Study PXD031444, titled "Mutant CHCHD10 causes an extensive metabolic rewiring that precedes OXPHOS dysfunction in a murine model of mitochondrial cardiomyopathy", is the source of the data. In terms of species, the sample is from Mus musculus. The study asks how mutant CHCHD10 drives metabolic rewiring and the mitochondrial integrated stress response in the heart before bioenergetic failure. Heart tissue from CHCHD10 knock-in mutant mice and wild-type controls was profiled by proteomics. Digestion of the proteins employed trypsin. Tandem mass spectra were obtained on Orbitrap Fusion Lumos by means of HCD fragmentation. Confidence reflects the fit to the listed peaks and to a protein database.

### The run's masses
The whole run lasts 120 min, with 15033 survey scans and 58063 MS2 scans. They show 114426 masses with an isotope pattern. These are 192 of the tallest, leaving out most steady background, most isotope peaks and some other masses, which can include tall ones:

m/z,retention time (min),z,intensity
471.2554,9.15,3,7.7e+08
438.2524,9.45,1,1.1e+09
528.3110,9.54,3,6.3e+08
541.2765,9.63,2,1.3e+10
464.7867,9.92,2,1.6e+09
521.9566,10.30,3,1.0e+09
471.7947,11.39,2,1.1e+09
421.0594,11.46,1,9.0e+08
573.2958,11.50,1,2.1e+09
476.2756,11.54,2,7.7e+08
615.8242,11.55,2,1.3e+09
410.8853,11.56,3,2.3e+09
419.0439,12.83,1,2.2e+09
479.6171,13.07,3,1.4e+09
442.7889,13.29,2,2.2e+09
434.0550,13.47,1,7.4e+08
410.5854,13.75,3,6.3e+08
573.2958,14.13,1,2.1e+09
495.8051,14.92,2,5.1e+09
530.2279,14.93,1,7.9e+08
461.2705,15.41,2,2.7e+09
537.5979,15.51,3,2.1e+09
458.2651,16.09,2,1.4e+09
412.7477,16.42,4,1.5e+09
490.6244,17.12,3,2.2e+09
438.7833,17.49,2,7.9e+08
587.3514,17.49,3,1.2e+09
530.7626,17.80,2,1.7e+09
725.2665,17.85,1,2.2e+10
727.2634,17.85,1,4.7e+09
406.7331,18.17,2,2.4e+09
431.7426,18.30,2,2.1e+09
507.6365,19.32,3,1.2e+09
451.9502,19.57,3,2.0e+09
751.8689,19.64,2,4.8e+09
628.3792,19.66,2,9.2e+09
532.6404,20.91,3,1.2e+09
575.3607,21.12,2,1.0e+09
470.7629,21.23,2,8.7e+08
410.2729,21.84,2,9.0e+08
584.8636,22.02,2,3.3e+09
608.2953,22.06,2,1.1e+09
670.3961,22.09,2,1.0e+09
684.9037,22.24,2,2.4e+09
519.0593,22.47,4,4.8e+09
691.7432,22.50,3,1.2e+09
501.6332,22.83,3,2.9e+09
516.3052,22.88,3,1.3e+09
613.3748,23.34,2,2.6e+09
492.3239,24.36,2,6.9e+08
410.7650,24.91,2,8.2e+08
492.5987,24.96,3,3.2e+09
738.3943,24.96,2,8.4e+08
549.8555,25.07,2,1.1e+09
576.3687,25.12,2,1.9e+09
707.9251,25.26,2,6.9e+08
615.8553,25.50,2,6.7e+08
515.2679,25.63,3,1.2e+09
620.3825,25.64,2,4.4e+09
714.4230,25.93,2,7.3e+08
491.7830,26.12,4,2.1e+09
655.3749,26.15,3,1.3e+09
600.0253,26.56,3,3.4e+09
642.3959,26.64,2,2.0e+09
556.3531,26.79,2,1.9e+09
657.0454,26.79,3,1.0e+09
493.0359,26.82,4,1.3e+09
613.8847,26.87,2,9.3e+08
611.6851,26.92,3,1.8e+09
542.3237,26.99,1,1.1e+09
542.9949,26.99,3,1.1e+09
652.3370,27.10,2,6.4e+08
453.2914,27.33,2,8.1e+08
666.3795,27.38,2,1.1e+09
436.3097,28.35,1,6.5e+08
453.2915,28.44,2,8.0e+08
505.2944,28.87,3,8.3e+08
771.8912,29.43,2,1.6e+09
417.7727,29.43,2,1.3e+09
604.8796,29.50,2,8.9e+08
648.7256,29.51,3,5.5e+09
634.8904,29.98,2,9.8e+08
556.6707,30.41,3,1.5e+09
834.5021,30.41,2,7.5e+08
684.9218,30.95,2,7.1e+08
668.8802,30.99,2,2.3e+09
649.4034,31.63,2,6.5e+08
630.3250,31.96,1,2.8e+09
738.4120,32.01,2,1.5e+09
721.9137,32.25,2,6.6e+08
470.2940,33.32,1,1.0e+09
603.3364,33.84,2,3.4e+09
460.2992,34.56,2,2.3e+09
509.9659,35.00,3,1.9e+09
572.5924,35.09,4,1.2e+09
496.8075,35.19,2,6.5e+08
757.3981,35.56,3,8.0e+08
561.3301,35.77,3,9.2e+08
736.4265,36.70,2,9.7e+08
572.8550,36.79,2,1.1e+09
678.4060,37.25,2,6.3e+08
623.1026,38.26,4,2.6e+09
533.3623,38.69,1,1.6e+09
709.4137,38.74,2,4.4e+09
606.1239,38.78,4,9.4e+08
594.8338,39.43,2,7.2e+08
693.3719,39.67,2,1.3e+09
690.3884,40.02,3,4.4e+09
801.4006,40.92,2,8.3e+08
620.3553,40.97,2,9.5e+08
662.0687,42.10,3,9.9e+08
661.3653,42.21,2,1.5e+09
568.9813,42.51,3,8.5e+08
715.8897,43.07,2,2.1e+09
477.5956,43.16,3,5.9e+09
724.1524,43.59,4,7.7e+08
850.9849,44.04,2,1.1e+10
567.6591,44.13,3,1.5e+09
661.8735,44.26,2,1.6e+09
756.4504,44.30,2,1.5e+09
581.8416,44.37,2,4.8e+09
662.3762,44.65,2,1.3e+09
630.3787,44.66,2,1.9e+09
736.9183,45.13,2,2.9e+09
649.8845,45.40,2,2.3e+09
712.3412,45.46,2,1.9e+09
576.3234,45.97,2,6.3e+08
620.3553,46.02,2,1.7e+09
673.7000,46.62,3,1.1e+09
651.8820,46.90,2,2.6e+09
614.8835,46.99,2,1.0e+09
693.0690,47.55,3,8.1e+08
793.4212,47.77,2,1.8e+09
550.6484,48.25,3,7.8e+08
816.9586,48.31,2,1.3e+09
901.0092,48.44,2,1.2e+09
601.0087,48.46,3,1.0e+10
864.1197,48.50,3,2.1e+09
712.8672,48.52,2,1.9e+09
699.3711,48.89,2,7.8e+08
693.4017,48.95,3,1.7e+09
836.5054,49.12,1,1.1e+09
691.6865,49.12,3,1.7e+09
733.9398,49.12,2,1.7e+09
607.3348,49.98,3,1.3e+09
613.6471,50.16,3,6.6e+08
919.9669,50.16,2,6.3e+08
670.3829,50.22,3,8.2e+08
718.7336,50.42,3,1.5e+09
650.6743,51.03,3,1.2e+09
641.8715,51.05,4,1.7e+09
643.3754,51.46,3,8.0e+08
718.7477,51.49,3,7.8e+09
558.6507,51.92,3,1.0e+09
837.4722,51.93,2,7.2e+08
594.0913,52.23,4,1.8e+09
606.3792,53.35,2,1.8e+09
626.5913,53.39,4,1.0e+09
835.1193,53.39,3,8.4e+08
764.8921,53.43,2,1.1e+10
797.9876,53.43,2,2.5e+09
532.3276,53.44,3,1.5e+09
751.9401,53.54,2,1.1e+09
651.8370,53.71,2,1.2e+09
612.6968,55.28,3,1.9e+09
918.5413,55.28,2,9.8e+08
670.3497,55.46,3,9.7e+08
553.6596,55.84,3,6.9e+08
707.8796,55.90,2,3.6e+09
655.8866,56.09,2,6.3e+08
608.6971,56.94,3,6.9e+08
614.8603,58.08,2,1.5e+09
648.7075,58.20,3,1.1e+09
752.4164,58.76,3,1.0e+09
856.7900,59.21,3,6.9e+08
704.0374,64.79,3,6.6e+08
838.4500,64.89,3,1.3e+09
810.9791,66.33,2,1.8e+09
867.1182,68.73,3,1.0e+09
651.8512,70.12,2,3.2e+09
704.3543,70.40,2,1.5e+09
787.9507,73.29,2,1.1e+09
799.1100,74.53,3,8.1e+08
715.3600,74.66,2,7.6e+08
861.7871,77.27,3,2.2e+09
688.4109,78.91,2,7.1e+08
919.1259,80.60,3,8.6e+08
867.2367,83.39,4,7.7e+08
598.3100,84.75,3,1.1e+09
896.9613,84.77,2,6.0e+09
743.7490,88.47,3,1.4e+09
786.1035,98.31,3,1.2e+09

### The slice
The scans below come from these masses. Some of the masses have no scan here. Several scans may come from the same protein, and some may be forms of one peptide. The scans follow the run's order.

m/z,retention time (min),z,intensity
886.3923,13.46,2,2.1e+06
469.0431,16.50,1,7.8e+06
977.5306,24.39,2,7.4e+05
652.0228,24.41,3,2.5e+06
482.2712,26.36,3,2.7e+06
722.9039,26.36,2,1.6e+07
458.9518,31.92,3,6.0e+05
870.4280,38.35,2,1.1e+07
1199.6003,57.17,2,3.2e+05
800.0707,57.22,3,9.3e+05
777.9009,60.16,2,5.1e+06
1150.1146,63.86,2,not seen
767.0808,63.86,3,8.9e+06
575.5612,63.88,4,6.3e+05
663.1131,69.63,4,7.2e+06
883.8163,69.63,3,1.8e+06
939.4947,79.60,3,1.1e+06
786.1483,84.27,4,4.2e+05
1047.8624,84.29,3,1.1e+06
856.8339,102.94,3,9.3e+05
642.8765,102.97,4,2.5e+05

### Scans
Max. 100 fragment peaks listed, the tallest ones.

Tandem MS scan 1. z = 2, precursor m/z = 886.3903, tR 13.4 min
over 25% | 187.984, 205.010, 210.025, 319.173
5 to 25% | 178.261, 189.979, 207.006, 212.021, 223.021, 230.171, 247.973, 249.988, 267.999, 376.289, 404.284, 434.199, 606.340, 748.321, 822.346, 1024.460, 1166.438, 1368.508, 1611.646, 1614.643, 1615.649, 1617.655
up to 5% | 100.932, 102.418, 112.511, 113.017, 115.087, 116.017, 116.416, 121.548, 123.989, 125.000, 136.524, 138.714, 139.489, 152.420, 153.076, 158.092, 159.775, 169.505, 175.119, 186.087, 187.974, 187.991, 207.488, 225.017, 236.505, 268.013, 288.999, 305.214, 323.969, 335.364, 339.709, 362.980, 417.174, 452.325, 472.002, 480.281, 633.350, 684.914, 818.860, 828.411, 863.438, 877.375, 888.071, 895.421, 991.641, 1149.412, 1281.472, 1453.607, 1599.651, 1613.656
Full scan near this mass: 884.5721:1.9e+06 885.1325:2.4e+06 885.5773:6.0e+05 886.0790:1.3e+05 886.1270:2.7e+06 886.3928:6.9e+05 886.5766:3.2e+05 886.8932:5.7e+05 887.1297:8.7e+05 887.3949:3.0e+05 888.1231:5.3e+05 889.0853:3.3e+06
Peaks accounted for:
175.119  y1 +R
319.173  y3 +GS
434.199  y4 +D
748.321  y7 +GQE
877.375  y8 +E
1166.438  y10 +C[+57.0215]E
1281.472  y11 +D
1368.508  y12 +S
404.284  b1 +[+304.2071]-V
606.340  b3 +SD
895.421  b5 +C[+57.0215]E
1024.460  b6 +E
1453.607  b10
158.092  y1-17
417.174  y4-17
1149.412  y10-17
376.289  a1
305.214  tag ion
Rank 1: [+304.2071]-VSDC[+57.0215]EEGQEDGSR
Assignment confidence: confident

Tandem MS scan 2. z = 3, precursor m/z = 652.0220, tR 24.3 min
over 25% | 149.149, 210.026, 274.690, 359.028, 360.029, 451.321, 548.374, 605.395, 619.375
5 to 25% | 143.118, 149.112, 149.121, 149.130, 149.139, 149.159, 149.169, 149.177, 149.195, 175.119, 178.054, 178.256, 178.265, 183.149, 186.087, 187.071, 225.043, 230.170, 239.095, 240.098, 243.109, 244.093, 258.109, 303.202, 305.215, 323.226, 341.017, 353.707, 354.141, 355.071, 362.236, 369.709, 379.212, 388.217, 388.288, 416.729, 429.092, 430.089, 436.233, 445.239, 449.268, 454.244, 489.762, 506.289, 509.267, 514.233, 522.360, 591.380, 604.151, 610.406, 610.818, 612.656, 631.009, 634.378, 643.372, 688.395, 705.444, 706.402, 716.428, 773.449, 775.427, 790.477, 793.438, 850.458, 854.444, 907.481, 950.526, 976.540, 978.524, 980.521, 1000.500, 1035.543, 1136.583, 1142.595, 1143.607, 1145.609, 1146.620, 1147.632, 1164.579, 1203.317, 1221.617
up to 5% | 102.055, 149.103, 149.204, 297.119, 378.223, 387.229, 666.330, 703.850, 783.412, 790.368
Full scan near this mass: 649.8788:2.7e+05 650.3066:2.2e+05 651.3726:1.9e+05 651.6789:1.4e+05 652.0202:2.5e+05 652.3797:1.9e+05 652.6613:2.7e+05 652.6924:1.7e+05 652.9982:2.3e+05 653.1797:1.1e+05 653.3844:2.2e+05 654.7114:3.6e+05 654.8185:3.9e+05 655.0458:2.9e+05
Peaks accounted for:
451.321  y1 +K[+304.2071]
548.374  y2 +P
274.690  y2(2+)
605.395  y3 +G
303.202  y3(2+)
790.477  y5 +GQ
976.540  y7 +GE
362.236  b1 +[+304.2071]-G
449.268  b2 +S
506.289  b3 +G
619.375  b4 +L
706.402  b5 +S
793.438  b6 +S
850.458  b7 +G
907.481  b8 +G
978.524  b9 +A
1035.543  b10 +G
1164.579  b11 +E
716.428  y4-17
773.449  y5-17
387.229  y5-17(2+)
1143.607  y10-18
688.395  b5-18
775.427  b6-18
591.380  a4
950.526  a9
1136.583  a11
186.087  internal-GQ
187.071  internal-GE
240.098  internal-AGE-18
243.109  internal-GQG
244.093  internal-GEG
258.109  internal-AGE
102.055  E immonium
305.215  tag ion
Rank 1: [+304.2071]-GSGLSSGGAGEGQGPK[+304.2071]
Assignment confidence: confident

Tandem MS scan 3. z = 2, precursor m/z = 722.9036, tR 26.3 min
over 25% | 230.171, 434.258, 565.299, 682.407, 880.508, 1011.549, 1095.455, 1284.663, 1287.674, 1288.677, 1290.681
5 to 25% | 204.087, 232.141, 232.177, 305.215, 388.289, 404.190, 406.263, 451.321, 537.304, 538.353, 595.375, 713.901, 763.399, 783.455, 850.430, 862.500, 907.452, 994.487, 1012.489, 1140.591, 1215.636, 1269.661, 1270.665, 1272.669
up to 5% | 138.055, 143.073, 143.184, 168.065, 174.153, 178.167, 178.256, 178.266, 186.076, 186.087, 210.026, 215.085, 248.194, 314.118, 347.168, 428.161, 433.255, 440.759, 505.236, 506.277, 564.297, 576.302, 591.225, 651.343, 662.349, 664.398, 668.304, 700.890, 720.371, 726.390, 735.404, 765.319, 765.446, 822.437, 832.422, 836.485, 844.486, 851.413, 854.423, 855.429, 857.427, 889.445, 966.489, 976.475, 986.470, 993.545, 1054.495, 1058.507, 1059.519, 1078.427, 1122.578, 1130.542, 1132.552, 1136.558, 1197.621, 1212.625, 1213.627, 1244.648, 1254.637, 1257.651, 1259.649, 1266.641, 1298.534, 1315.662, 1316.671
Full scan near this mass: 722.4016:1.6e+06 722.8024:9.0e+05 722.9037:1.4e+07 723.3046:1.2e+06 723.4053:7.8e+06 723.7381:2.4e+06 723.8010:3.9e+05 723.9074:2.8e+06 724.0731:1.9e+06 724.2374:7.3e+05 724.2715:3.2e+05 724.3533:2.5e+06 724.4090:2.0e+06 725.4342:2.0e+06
Peaks accounted for:
451.321  y1 +K[+304.2071]
538.353  y2 +S
595.375  y3 +G
682.407  y4 +S
783.455  y5 +T
880.508  y6 +P
440.759  y6(2+)
1011.549  y7 +M
506.277  y7(2+)
434.258  b1 +[+304.2071]-E
565.299  b2 +M
662.349  b3 +P
763.399  b4 +T
850.430  b5 +S
907.452  b6 +G
994.487  b7 +S
664.398  y4-18
765.446  y5-18
862.500  y6-18
993.545  y7-18
832.422  b5-18
889.445  b6-18
976.475  b7-18
406.263  a1
537.304  a2
735.404  a4
822.437  a5
966.489  a7
713.901  precursor-18(2+)
305.215  tag ion
Rank 1: [+304.2071]-EMPTSGSK[+304.2071]
Assignment confidence: confident

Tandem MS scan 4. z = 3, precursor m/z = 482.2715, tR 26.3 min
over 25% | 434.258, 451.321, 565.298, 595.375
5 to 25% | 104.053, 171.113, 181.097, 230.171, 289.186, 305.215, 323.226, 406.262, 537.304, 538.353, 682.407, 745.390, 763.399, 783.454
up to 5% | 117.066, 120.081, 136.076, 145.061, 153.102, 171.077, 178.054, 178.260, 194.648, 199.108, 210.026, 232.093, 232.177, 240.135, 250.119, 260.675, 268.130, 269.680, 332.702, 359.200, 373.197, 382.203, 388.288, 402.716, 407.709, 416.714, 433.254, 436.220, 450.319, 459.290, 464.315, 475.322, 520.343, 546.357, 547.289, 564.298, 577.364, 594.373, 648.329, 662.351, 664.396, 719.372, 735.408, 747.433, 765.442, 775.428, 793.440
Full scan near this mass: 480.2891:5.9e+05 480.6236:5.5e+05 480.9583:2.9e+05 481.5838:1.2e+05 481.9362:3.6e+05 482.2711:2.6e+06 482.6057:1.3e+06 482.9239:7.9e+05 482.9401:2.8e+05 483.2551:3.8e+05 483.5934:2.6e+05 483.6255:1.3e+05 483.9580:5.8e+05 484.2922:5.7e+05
The same neutral mass as scan 3, at another charge and at about the same time. The peaks in common include scan 3's b2, b3, b4, y1, y2, y3, y4 and y5.
Peaks accounted for:
451.321  y1 +K[+304.2071]
538.353  y2 +S
269.680  y2(2+)
595.375  y3 +G
682.407  y4 +S
783.454  y5 +T
434.258  b1 +[+304.2071]-E
565.298  b2 +M
662.351  b3 +P
763.399  b4 +T
520.343  y2-18
260.675  y2-18(2+)
577.364  y3-18
289.186  y3-18(2+)
664.396  y4-18
332.702  y4-18(2+)
765.442  y5-18
547.289  b2-18
745.390  b4-18
406.262  a1
537.304  a2
735.408  a4
117.066  internal-SG-28
145.061  internal-SG
171.113  internal-PT-28
181.097  internal-PT-18
199.108  internal-PT
232.093  internal-SGS
104.053  M immonium
305.215  tag ion
Rank 1: [+304.2071]-EMPTSGSK[+304.2071]
Assignment confidence: confident

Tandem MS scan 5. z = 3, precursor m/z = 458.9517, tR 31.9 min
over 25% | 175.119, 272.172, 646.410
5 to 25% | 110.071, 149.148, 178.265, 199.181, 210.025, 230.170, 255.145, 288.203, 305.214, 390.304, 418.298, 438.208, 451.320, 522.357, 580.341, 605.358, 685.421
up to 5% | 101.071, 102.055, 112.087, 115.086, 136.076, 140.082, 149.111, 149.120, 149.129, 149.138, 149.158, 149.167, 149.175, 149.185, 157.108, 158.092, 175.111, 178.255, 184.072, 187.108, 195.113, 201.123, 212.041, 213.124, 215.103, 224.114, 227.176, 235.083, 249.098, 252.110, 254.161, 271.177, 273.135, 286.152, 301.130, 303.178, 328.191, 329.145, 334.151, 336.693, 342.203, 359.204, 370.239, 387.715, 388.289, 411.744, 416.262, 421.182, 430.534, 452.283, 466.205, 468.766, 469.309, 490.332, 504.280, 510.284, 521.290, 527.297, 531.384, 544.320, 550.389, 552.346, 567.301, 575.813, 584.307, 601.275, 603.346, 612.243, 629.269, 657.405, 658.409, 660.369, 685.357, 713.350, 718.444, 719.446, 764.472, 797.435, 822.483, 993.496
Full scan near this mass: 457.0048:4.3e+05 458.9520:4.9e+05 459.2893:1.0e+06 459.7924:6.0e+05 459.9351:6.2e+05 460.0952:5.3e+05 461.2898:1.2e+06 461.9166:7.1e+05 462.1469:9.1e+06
Peaks accounted for:
175.119  y1 +R
303.178  y2 +Q
416.262  y3 +L
544.320  y4 +Q
657.405  y5 +I
490.332  b2 +K[+304.2071]G
605.358  b3 +D
718.444  b4 +I
157.108  y1-18
158.092  y1-17
286.152  y2-17
527.297  y4-17
101.071  Q immonium
112.087  R-17 immonium
305.214  tag ion
Rank 1: K[+304.2071]GDIIQLQR
Assignment confidence: fairly confident

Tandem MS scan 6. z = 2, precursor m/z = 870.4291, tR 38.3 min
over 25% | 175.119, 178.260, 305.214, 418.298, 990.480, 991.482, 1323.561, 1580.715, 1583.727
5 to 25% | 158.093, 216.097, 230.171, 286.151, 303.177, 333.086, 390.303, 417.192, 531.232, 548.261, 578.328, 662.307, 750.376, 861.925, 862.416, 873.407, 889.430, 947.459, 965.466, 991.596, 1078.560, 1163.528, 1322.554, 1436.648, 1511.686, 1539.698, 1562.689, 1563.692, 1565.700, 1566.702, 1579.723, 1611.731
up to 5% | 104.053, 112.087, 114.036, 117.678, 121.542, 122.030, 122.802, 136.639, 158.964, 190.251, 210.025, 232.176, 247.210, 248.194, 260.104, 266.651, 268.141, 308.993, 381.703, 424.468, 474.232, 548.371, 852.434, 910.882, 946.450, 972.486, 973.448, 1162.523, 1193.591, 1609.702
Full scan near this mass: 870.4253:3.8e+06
Peaks accounted for:
175.119  y1 +R
303.177  y2 +Q
548.261  y4 +NM
662.307  y5 +N
889.430  y7 +NL
990.480  y8 +T
1162.523  y10 +GD
1322.554  y11 +C[+57.0215]
418.298  b1 +[+304.2071]-L
578.328  b2 +C[+57.0215]
750.376  b4 +GD
965.466  b6 +TN
1078.560  b7 +L
158.093  y1-17
286.151  y2-17
417.192  y3-17
531.232  y4-17
973.448  y8-17
947.459  b6-18
390.303  a1
333.086  internal-C[+57.0215]GD
104.053  M immonium
112.087  R-17 immonium
305.214  tag ion
Rank 1: [+304.2071]-LC[+57.0215]GDTNLNNMQR
Assignment confidence: confident

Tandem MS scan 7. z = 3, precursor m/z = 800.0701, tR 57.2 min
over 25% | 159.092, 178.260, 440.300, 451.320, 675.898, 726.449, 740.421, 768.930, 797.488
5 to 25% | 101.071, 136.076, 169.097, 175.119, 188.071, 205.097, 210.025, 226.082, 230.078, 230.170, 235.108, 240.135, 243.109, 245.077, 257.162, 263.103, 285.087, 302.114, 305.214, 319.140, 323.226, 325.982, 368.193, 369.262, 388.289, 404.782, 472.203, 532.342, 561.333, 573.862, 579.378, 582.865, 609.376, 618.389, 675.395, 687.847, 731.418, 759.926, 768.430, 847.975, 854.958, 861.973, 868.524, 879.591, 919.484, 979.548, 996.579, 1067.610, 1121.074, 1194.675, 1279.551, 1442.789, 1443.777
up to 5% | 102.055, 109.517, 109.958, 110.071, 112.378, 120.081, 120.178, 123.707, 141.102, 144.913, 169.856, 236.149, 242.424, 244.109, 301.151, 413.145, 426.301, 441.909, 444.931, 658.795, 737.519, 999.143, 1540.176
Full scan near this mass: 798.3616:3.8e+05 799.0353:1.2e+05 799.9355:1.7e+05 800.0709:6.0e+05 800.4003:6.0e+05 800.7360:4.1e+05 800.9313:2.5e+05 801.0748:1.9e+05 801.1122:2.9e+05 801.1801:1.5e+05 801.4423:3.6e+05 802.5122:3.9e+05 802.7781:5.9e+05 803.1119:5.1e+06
Peaks accounted for:
205.097  y1 +W
319.140  y2 +N
737.519  b1 +[+304.2071]-K[+304.2071]
369.262  b1(2+)
404.782  b2(2+) +A
879.591  b3 +A
440.300  b3(2+)
532.342  b5(2+) +PS
582.865  b6(2+) +T
618.389  b7(2+) +A
675.898  b8(2+) +D
740.421  b9(2+) +E
768.930  b10(2+) +G
861.973  b11(2+) +W
919.484  b12(2+) +D
302.114  y2-17
573.862  b6-18(2+)
609.376  b7-18(2+)
731.418  b9-18(2+)
759.926  b10-18(2+)
141.102  internal-AP-28
169.097  internal-AP
230.078  internal-DN
240.135  internal-AAP
243.109  internal-NQ
244.109  internal-GW
245.077  internal-DE
472.203  internal-PSTAD
101.071  Q immonium
102.055  E immonium
159.092  W immonium
305.214  tag ion
Rank 1: [+304.2071]-K[+304.2071]AAPSTADEGWDNQNW
Assignment confidence: confident

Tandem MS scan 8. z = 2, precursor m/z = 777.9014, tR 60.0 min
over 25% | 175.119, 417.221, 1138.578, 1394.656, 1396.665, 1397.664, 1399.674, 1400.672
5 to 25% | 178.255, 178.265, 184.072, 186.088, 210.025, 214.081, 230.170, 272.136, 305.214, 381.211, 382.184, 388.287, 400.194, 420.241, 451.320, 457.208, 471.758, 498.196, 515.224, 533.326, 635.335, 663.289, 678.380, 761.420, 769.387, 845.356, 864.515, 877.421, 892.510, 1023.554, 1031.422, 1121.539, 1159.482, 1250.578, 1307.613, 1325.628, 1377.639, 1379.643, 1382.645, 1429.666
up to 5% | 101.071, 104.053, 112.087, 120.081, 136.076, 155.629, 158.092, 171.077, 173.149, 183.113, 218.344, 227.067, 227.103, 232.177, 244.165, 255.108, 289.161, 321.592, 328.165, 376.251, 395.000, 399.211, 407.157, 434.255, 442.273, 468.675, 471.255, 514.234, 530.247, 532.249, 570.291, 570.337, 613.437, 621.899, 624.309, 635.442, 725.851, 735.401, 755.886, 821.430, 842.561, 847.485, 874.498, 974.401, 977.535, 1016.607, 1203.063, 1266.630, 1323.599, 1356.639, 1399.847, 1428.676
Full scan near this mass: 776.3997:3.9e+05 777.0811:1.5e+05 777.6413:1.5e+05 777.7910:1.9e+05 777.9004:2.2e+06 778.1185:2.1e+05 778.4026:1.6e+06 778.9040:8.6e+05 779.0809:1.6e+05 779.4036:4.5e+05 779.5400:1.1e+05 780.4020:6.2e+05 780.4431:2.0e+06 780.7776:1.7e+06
Peaks accounted for: none
Rank 1: no reliable match

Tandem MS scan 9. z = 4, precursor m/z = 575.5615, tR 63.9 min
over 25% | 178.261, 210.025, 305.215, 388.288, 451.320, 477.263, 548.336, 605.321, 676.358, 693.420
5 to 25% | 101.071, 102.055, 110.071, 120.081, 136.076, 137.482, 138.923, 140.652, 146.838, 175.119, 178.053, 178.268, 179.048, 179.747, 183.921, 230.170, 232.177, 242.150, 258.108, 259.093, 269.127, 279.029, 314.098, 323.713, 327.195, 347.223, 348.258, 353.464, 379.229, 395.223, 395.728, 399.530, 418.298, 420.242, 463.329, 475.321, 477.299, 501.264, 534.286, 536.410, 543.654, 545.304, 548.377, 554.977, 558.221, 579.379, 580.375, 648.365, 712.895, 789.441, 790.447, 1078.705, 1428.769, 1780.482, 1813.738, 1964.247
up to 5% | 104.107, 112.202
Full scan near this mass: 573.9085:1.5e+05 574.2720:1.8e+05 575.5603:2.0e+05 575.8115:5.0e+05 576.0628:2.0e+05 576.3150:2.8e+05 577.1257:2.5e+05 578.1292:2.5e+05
Peaks accounted for:
451.320  y1 +K[+304.2071]
579.379  y2 +Q
693.420  y3 +N
477.263  b2 +[+304.2071]-GD
534.286  b3 +G
605.321  b4 +A
676.358  b5 +A
789.441  b6 +L
648.365  a5
101.071  Q immonium
102.055  E immonium
305.215  tag ion
Rank 1: [+304.2071]-GDGAALQEMTSQINQK[+304.2071]
Assignment confidence: confident

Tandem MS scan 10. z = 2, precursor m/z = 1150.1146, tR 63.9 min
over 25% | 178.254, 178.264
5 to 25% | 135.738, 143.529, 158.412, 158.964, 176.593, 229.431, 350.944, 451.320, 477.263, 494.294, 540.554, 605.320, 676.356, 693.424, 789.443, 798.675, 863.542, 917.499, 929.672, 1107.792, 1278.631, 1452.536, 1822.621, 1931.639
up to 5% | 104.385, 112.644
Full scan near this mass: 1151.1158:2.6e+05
The same neutral mass as scan 9, at another charge and at about the same time. The peaks in common include scan 9's b2, b4, b5, b6, y1 and y3.
Peaks accounted for:
451.320  y1 +K[+304.2071]
693.424  y3 +NQ
477.263  b2 +[+304.2071]-GD
605.320  b4 +GA
676.356  b5 +A
789.443  b6 +L
917.499  b7 +Q
1278.631  b10 +EMT
Rank 1: [+304.2071]-GDGAALQEMTSQINQK[+304.2071]
Assignment confidence: confident

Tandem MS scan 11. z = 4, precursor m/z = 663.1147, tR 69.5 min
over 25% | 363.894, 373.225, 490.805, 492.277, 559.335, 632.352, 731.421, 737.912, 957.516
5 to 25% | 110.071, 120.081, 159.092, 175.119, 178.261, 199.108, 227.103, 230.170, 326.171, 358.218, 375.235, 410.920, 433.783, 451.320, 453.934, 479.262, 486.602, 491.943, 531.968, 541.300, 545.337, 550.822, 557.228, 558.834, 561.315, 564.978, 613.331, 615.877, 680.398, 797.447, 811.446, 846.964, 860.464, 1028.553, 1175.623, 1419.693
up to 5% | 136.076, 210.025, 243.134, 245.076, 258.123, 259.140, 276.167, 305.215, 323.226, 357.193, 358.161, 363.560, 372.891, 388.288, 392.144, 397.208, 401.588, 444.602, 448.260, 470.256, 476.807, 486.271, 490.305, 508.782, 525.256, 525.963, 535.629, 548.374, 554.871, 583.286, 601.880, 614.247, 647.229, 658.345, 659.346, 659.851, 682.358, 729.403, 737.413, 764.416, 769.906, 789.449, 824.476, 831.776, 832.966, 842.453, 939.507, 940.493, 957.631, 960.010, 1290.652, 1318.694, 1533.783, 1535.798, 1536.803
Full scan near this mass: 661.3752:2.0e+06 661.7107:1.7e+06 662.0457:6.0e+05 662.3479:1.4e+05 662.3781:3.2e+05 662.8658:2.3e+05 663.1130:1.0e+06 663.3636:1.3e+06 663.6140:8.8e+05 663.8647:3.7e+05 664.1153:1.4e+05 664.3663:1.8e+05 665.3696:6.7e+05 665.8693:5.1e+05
Peaks accounted for:
175.119  y1 +R
276.167  y2 +T
375.235  y3 +V
561.315  y4 +W
632.352  y5 +A
731.421  y6 +V
860.464  y7 +E
957.516  y8 +P
479.262  y8(2+)
1028.553  y9 +A
1175.623  y10 +F
1290.652  y11 +D
1419.693  y12 +E
433.783  b2(2+) +[+304.2071]-EK[+304.2071]
490.805  b3(2+) +N
559.335  b4(2+) +H
373.225  b4(3+)
615.877  b5(2+) +I
410.920  b5(3+)
680.398  b6(2+) +E
453.934  b6(3+)
737.912  b7(2+) +D
492.277  b7(3+)
811.446  b8(2+) +F
541.300  b8(3+)
846.964  b9(2+) +A
564.978  b9(3+)
960.010  b11(2+) +PE
259.140  y2-17
842.453  y7-18
939.507  y8-18
940.493  y8-17
470.256  y8-18(2+)
550.822  b4-17(2+)
729.403  b7-17(2+)
199.108  internal-PE-28
227.103  internal-PE
243.134  internal-IE
245.076  internal-ED
258.123  internal-AW
326.171  internal-PEV
357.193  internal-VAW
358.161  internal-IED
392.144  internal-EDF
397.208  internal-APEV
583.286  internal-PEVAW
682.358  internal-PEVAWV
110.071  H immonium
120.081  F immonium
159.092  W immonium
305.215  tag ion
Rank 1: [+304.2071]-EK[+304.2071]NHIEDFAPEVAWVTR
Assignment confidence: confident

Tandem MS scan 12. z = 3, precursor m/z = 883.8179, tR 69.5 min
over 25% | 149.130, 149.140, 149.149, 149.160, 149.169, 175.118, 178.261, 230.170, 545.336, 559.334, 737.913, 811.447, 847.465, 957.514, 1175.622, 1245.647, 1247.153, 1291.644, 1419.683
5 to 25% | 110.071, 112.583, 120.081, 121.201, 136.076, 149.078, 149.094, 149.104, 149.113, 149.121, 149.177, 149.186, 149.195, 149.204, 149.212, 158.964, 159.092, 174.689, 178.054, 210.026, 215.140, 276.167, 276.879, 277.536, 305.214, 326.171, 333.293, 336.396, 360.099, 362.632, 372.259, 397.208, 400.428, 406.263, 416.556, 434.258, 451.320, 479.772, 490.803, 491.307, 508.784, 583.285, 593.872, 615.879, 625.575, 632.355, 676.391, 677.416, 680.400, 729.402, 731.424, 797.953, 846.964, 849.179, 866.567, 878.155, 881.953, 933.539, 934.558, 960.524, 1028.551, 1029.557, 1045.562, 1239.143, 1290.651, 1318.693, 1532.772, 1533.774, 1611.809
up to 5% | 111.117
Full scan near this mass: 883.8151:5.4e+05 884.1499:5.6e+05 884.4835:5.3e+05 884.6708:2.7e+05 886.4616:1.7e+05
The same neutral mass as scan 11, at another charge and at about the same time. Shared peaks include scan 11's y2, y5, y6, y8, y9, y10, y11 and y12.
Peaks accounted for:
175.118  y1 +R
276.167  y2 +T
632.355  y5 +AWV
731.424  y6 +V
957.514  y8 +PE
1028.551  y9 +A
1175.622  y10 +F
1290.651  y11 +D
1419.683  y12 +E
1532.772  y13 +I
434.258  b1 +[+304.2071]-E
866.567  b2 +K[+304.2071]
490.803  b3(2+) +N
559.334  b4(2+) +H
615.879  b5(2+) +I
680.400  b6(2+) +E
737.913  b7(2+) +D
811.447  b8(2+) +F
846.964  b9(2+) +A
729.402  b7-17(2+)
406.263  a1
878.155  precursor-17(3+)
326.171  internal-PEV
397.208  internal-APEV
583.285  internal-PEVAW
110.071  H immonium
120.081  F immonium
159.092  W immonium
305.214  tag ion
491.307  b3(2+) M+1
1029.557  y9 M+1
1291.644  y11 M+1
1533.774  y13 M+1
Rank 1: [+304.2071]-EK[+304.2071]NHIEDFAPEVAWVTR
Assignment confidence: confident

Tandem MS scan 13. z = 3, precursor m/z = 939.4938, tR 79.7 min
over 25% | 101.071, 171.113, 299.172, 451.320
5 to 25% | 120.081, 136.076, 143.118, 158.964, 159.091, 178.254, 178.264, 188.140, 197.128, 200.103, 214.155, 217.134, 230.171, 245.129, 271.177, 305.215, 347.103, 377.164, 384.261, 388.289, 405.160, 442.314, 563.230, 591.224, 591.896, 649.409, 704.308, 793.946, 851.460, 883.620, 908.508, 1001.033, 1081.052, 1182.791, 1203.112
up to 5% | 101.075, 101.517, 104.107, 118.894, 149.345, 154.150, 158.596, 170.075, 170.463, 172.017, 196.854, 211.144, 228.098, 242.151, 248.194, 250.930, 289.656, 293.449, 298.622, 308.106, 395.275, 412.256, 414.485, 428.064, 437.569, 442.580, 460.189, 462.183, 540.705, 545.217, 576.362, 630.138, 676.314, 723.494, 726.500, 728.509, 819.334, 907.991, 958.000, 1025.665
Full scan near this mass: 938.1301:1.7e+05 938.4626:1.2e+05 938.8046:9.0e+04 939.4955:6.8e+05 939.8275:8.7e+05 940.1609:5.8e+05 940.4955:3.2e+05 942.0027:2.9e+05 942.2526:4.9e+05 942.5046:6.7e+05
Peaks accounted for:
451.320  y1 +K[+304.2071]
883.620  y2 +K[+304.2071]
442.314  y2(2+)
1182.791  y4 +WI
591.896  y4(2+)
649.409  y5(2+) +D
793.946  y7(2+) +C[+57.0215]E
851.460  y8(2+) +D
1001.033  y11(2+) +GEI
1081.052  y12(2+) +C[+57.0215]
1203.112  y14(2+) +PF
171.113  b2 +VA
299.172  b3 +Q
412.256  b4 +I
143.118  a2
271.177  a3
384.261  a4
200.103  internal-AQ
211.144  internal-IP
214.155  internal-QI-28
217.134  internal-PF-28
242.151  internal-QI
245.129  internal-PF
308.106  internal-FC[+57.0215]
347.103  internal-C[+57.0215]GE
405.160  internal-PFC[+57.0215]
460.189  internal-C[+57.0215]GEI
462.183  internal-PFC[+57.0215]G
591.224  internal-PFC[+57.0215]GE
704.308  internal-PFC[+57.0215]GEI
101.071  Q immonium
120.081  F immonium
159.091  W immonium
305.215  tag ion
Rank 1: VAQIPFC[+57.0215]GEIDC[+57.0215]EDWIK[+304.2071]K[+304.2071]
Assignment confidence: confident

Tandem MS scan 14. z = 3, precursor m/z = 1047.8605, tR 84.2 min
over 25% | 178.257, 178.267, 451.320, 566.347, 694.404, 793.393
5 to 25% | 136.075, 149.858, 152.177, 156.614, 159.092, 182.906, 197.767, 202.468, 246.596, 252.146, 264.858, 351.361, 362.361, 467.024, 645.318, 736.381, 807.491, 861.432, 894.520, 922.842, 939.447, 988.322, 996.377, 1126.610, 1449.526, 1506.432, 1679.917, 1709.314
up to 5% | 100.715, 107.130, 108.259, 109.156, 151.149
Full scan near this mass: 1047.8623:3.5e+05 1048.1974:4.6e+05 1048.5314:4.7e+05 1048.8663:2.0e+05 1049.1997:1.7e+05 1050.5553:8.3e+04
Peaks accounted for:
451.320  y1 +K[+304.2071]
566.347  y2 +D
694.404  y3 +Q
807.491  y4 +L
894.520  y5 +S
1126.610  b6
793.393  b10(2+)
939.447  b12(2+) +YE
136.075  Y immonium
159.092  W immonium
Rank 1: [+304.2071]-FREFLETQDDYEPSWSLQDK[+304.2071]
Assignment confidence: fairly confident

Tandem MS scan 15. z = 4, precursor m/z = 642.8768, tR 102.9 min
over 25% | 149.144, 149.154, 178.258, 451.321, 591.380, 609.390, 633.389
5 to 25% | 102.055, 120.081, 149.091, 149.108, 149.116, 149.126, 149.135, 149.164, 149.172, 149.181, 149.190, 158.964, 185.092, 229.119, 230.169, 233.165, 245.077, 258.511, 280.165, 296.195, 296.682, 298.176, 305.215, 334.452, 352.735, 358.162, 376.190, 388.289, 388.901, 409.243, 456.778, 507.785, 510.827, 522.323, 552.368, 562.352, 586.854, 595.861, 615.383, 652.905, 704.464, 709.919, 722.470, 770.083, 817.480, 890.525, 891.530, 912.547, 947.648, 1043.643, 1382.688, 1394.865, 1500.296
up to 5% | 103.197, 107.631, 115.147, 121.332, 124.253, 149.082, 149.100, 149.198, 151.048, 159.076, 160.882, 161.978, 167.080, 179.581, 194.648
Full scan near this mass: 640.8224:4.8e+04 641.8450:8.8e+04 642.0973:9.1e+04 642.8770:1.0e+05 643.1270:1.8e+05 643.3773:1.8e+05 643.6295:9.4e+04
Peaks accounted for:
451.321  y1 +K[+304.2071]
552.368  y2 +T
609.390  y3 +G
722.470  y4 +I
562.352  b2 +EK[+304.2071]
633.389  b3 +A
817.480  b5 +PS
409.243  b5(2+)
1043.643  b7 +II
522.323  b7(2+)
595.861  b8(2+) +F
709.919  b10(2+) +ID
591.380  y3-18
296.195  y3-18(2+)
296.682  y3-17(2+)
704.464  y4-18
352.735  y4-18(2+)
890.525  y6-18
615.383  b3-18
912.547  b6-18
456.778  b6-18(2+)
586.854  b8-18(2+)
102.055  a1
159.076  internal-GT
167.080  internal-PS-18
185.092  internal-PS
229.119  internal-ID
245.077  internal-DE
280.165  internal-PSI-18
298.176  internal-PSI
358.162  internal-IDE
376.190  internal-FID
120.081  F immonium
305.215  tag ion
Rank 1: EK[+304.2071]APSIIFIDELDAIGTK[+304.2071]
Assignment confidence: confident

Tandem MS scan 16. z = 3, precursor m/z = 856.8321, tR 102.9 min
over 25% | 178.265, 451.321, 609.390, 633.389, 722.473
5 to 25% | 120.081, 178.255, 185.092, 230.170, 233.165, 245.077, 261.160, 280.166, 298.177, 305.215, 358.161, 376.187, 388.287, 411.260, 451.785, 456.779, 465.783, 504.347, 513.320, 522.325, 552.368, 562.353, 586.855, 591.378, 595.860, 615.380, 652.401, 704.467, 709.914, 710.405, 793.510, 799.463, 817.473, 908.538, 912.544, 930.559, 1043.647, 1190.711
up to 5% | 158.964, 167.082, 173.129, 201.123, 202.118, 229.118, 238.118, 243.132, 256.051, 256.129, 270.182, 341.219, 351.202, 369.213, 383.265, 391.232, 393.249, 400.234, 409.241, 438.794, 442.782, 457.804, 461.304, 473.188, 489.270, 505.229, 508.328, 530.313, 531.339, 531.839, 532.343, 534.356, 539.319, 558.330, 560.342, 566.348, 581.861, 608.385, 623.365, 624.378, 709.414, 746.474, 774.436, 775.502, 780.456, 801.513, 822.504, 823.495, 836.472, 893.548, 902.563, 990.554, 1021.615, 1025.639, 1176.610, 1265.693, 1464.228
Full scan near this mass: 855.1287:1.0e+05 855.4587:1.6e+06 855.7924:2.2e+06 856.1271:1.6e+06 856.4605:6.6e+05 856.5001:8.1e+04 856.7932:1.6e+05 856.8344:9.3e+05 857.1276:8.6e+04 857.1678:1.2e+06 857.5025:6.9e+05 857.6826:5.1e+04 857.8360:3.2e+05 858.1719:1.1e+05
The same neutral mass as scan 15, at another charge and at about the same time. Recurring here: scan 15's b7, b7(2+), b8(2+), b10(2+), y1, y2, y3 and y4.
Peaks accounted for:
451.321  y1 +K[+304.2071]
552.368  y2 +T
609.390  y3 +G
722.473  y4 +I
793.510  y5 +A
908.538  y6 +D
1021.615  y7 +L
1265.693  y9 +DE
562.353  b2 +EK[+304.2071]
633.389  b3 +A
817.473  b5 +PS
409.241  b5(2+)
930.559  b6 +I
465.783  b6(2+)
1043.647  b7 +I
522.325  b7(2+)
1190.711  b8 +F
595.860  b8(2+)
652.401  b9(2+) +I
709.914  b10(2+) +D
774.436  b11(2+) +E
591.378  y3-18
704.467  y4-18
775.502  y5-18
615.380  b3-18
799.463  b5-18
400.234  b5-18(2+)
912.544  b6-18
456.779  b6-18(2+)
1025.639  b7-18
513.320  b7-18(2+)
586.855  b8-18(2+)
534.356  a2
902.563  a6
167.082  internal-PS-18
173.129  internal-SI-28
185.092  internal-PS
201.123  internal-SI
229.118  internal-ID
233.165  internal-IF-28
238.118  internal-APS-18
243.132  internal-EL
245.077  internal-DE
256.129  internal-APS
261.160  internal-IF
280.166  internal-PSI-18
298.177  internal-PSI
358.161  internal-IDE
369.213  internal-APSI
376.187  internal-FID
411.260  internal-PSII
473.188  internal-DELD
489.270  internal-IFID
504.347  internal-K[+304.2071]A
505.229  internal-FIDE
558.330  internal-PSIIF
120.081  F immonium
305.215  tag ion
Rank 1: EK[+304.2071]APSIIFIDELDAIGTK[+304.2071]
Assignment confidence: fairly confident
Other candidates: K[+304.2071]EAPSIIFIDELDAIGTK[+304.2071] - doubtful
The peaks leave doubt about the order of one residue pair.

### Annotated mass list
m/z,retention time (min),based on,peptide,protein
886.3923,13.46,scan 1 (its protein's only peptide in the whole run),[+304.2071]-VSDC[+57.0215]EEGQEDGSR,Smim26 (rests on one peptide)
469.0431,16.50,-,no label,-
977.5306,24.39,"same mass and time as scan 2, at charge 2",[+304.2071]-GSGLSSGGAGEGQGPK[+304.2071],Eprs1
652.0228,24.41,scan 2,[+304.2071]-GSGLSSGGAGEGQGPK[+304.2071],Eprs1
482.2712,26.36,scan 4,[+304.2071]-EMPTSGSK[+304.2071],Eprs1
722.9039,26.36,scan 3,[+304.2071]-EMPTSGSK[+304.2071],Eprs1
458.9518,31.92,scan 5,K[+304.2071]GDIIQLQR,Eprs1
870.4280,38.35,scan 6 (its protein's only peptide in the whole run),[+304.2071]-LC[+57.0215]GDTNLNNMQR,Ipo5 (rests on one peptide)
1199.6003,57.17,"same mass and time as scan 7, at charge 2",[+304.2071]-K[+304.2071]AAPSTADEGWDNQNW,Arfgap1
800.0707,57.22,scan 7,[+304.2071]-K[+304.2071]AAPSTADEGWDNQNW,Arfgap1
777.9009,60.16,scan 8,no label,-
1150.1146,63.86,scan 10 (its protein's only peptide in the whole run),[+304.2071]-GDGAALQEMTSQINQK[+304.2071],Tsr2 (rests on one peptide)
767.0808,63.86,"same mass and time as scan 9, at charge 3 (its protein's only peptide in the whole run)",[+304.2071]-GDGAALQEMTSQINQK[+304.2071],Tsr2 (rests on one peptide)
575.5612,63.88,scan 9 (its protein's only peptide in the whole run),[+304.2071]-GDGAALQEMTSQINQK[+304.2071],Tsr2 (rests on one peptide)
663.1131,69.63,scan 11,[+304.2071]-EK[+304.2071]NHIEDFAPEVAWVTR,Eprs1
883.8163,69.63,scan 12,[+304.2071]-EK[+304.2071]NHIEDFAPEVAWVTR,Eprs1
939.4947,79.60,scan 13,VAQIPFC[+57.0215]GEIDC[+57.0215]EDWIK[+304.2071]K[+304.2071],Eprs1
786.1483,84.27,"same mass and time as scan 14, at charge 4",[+304.2071]-FREFLETQDDYEPSWSLQDK[+304.2071],Arfgap1
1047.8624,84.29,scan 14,[+304.2071]-FREFLETQDDYEPSWSLQDK[+304.2071],Arfgap1
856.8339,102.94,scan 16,EK[+304.2071]APSIIFIDELDAIGTK[+304.2071],Psmc3
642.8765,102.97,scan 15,EK[+304.2071]APSIIFIDELDAIGTK[+304.2071],Psmc3

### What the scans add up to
- Scans 2, 3, 4, 5, 11, 12 and 13: 5 peptides of Bifunctional glutamate/proline--tRNA ligase (Eprs1, Q8CGC7). These scans cover residues 666-674, 709-716, 994-1009, 1090-1106 and 1442-1459 of its 1512 residues.
- Scans 7 and 14: 2 peptides of ADP-ribosylation factor GTPase-activating protein 1 (Arfgap1, Q9EPJ9). These scans cover residues 83-102 and 399-414 of its 414 residues.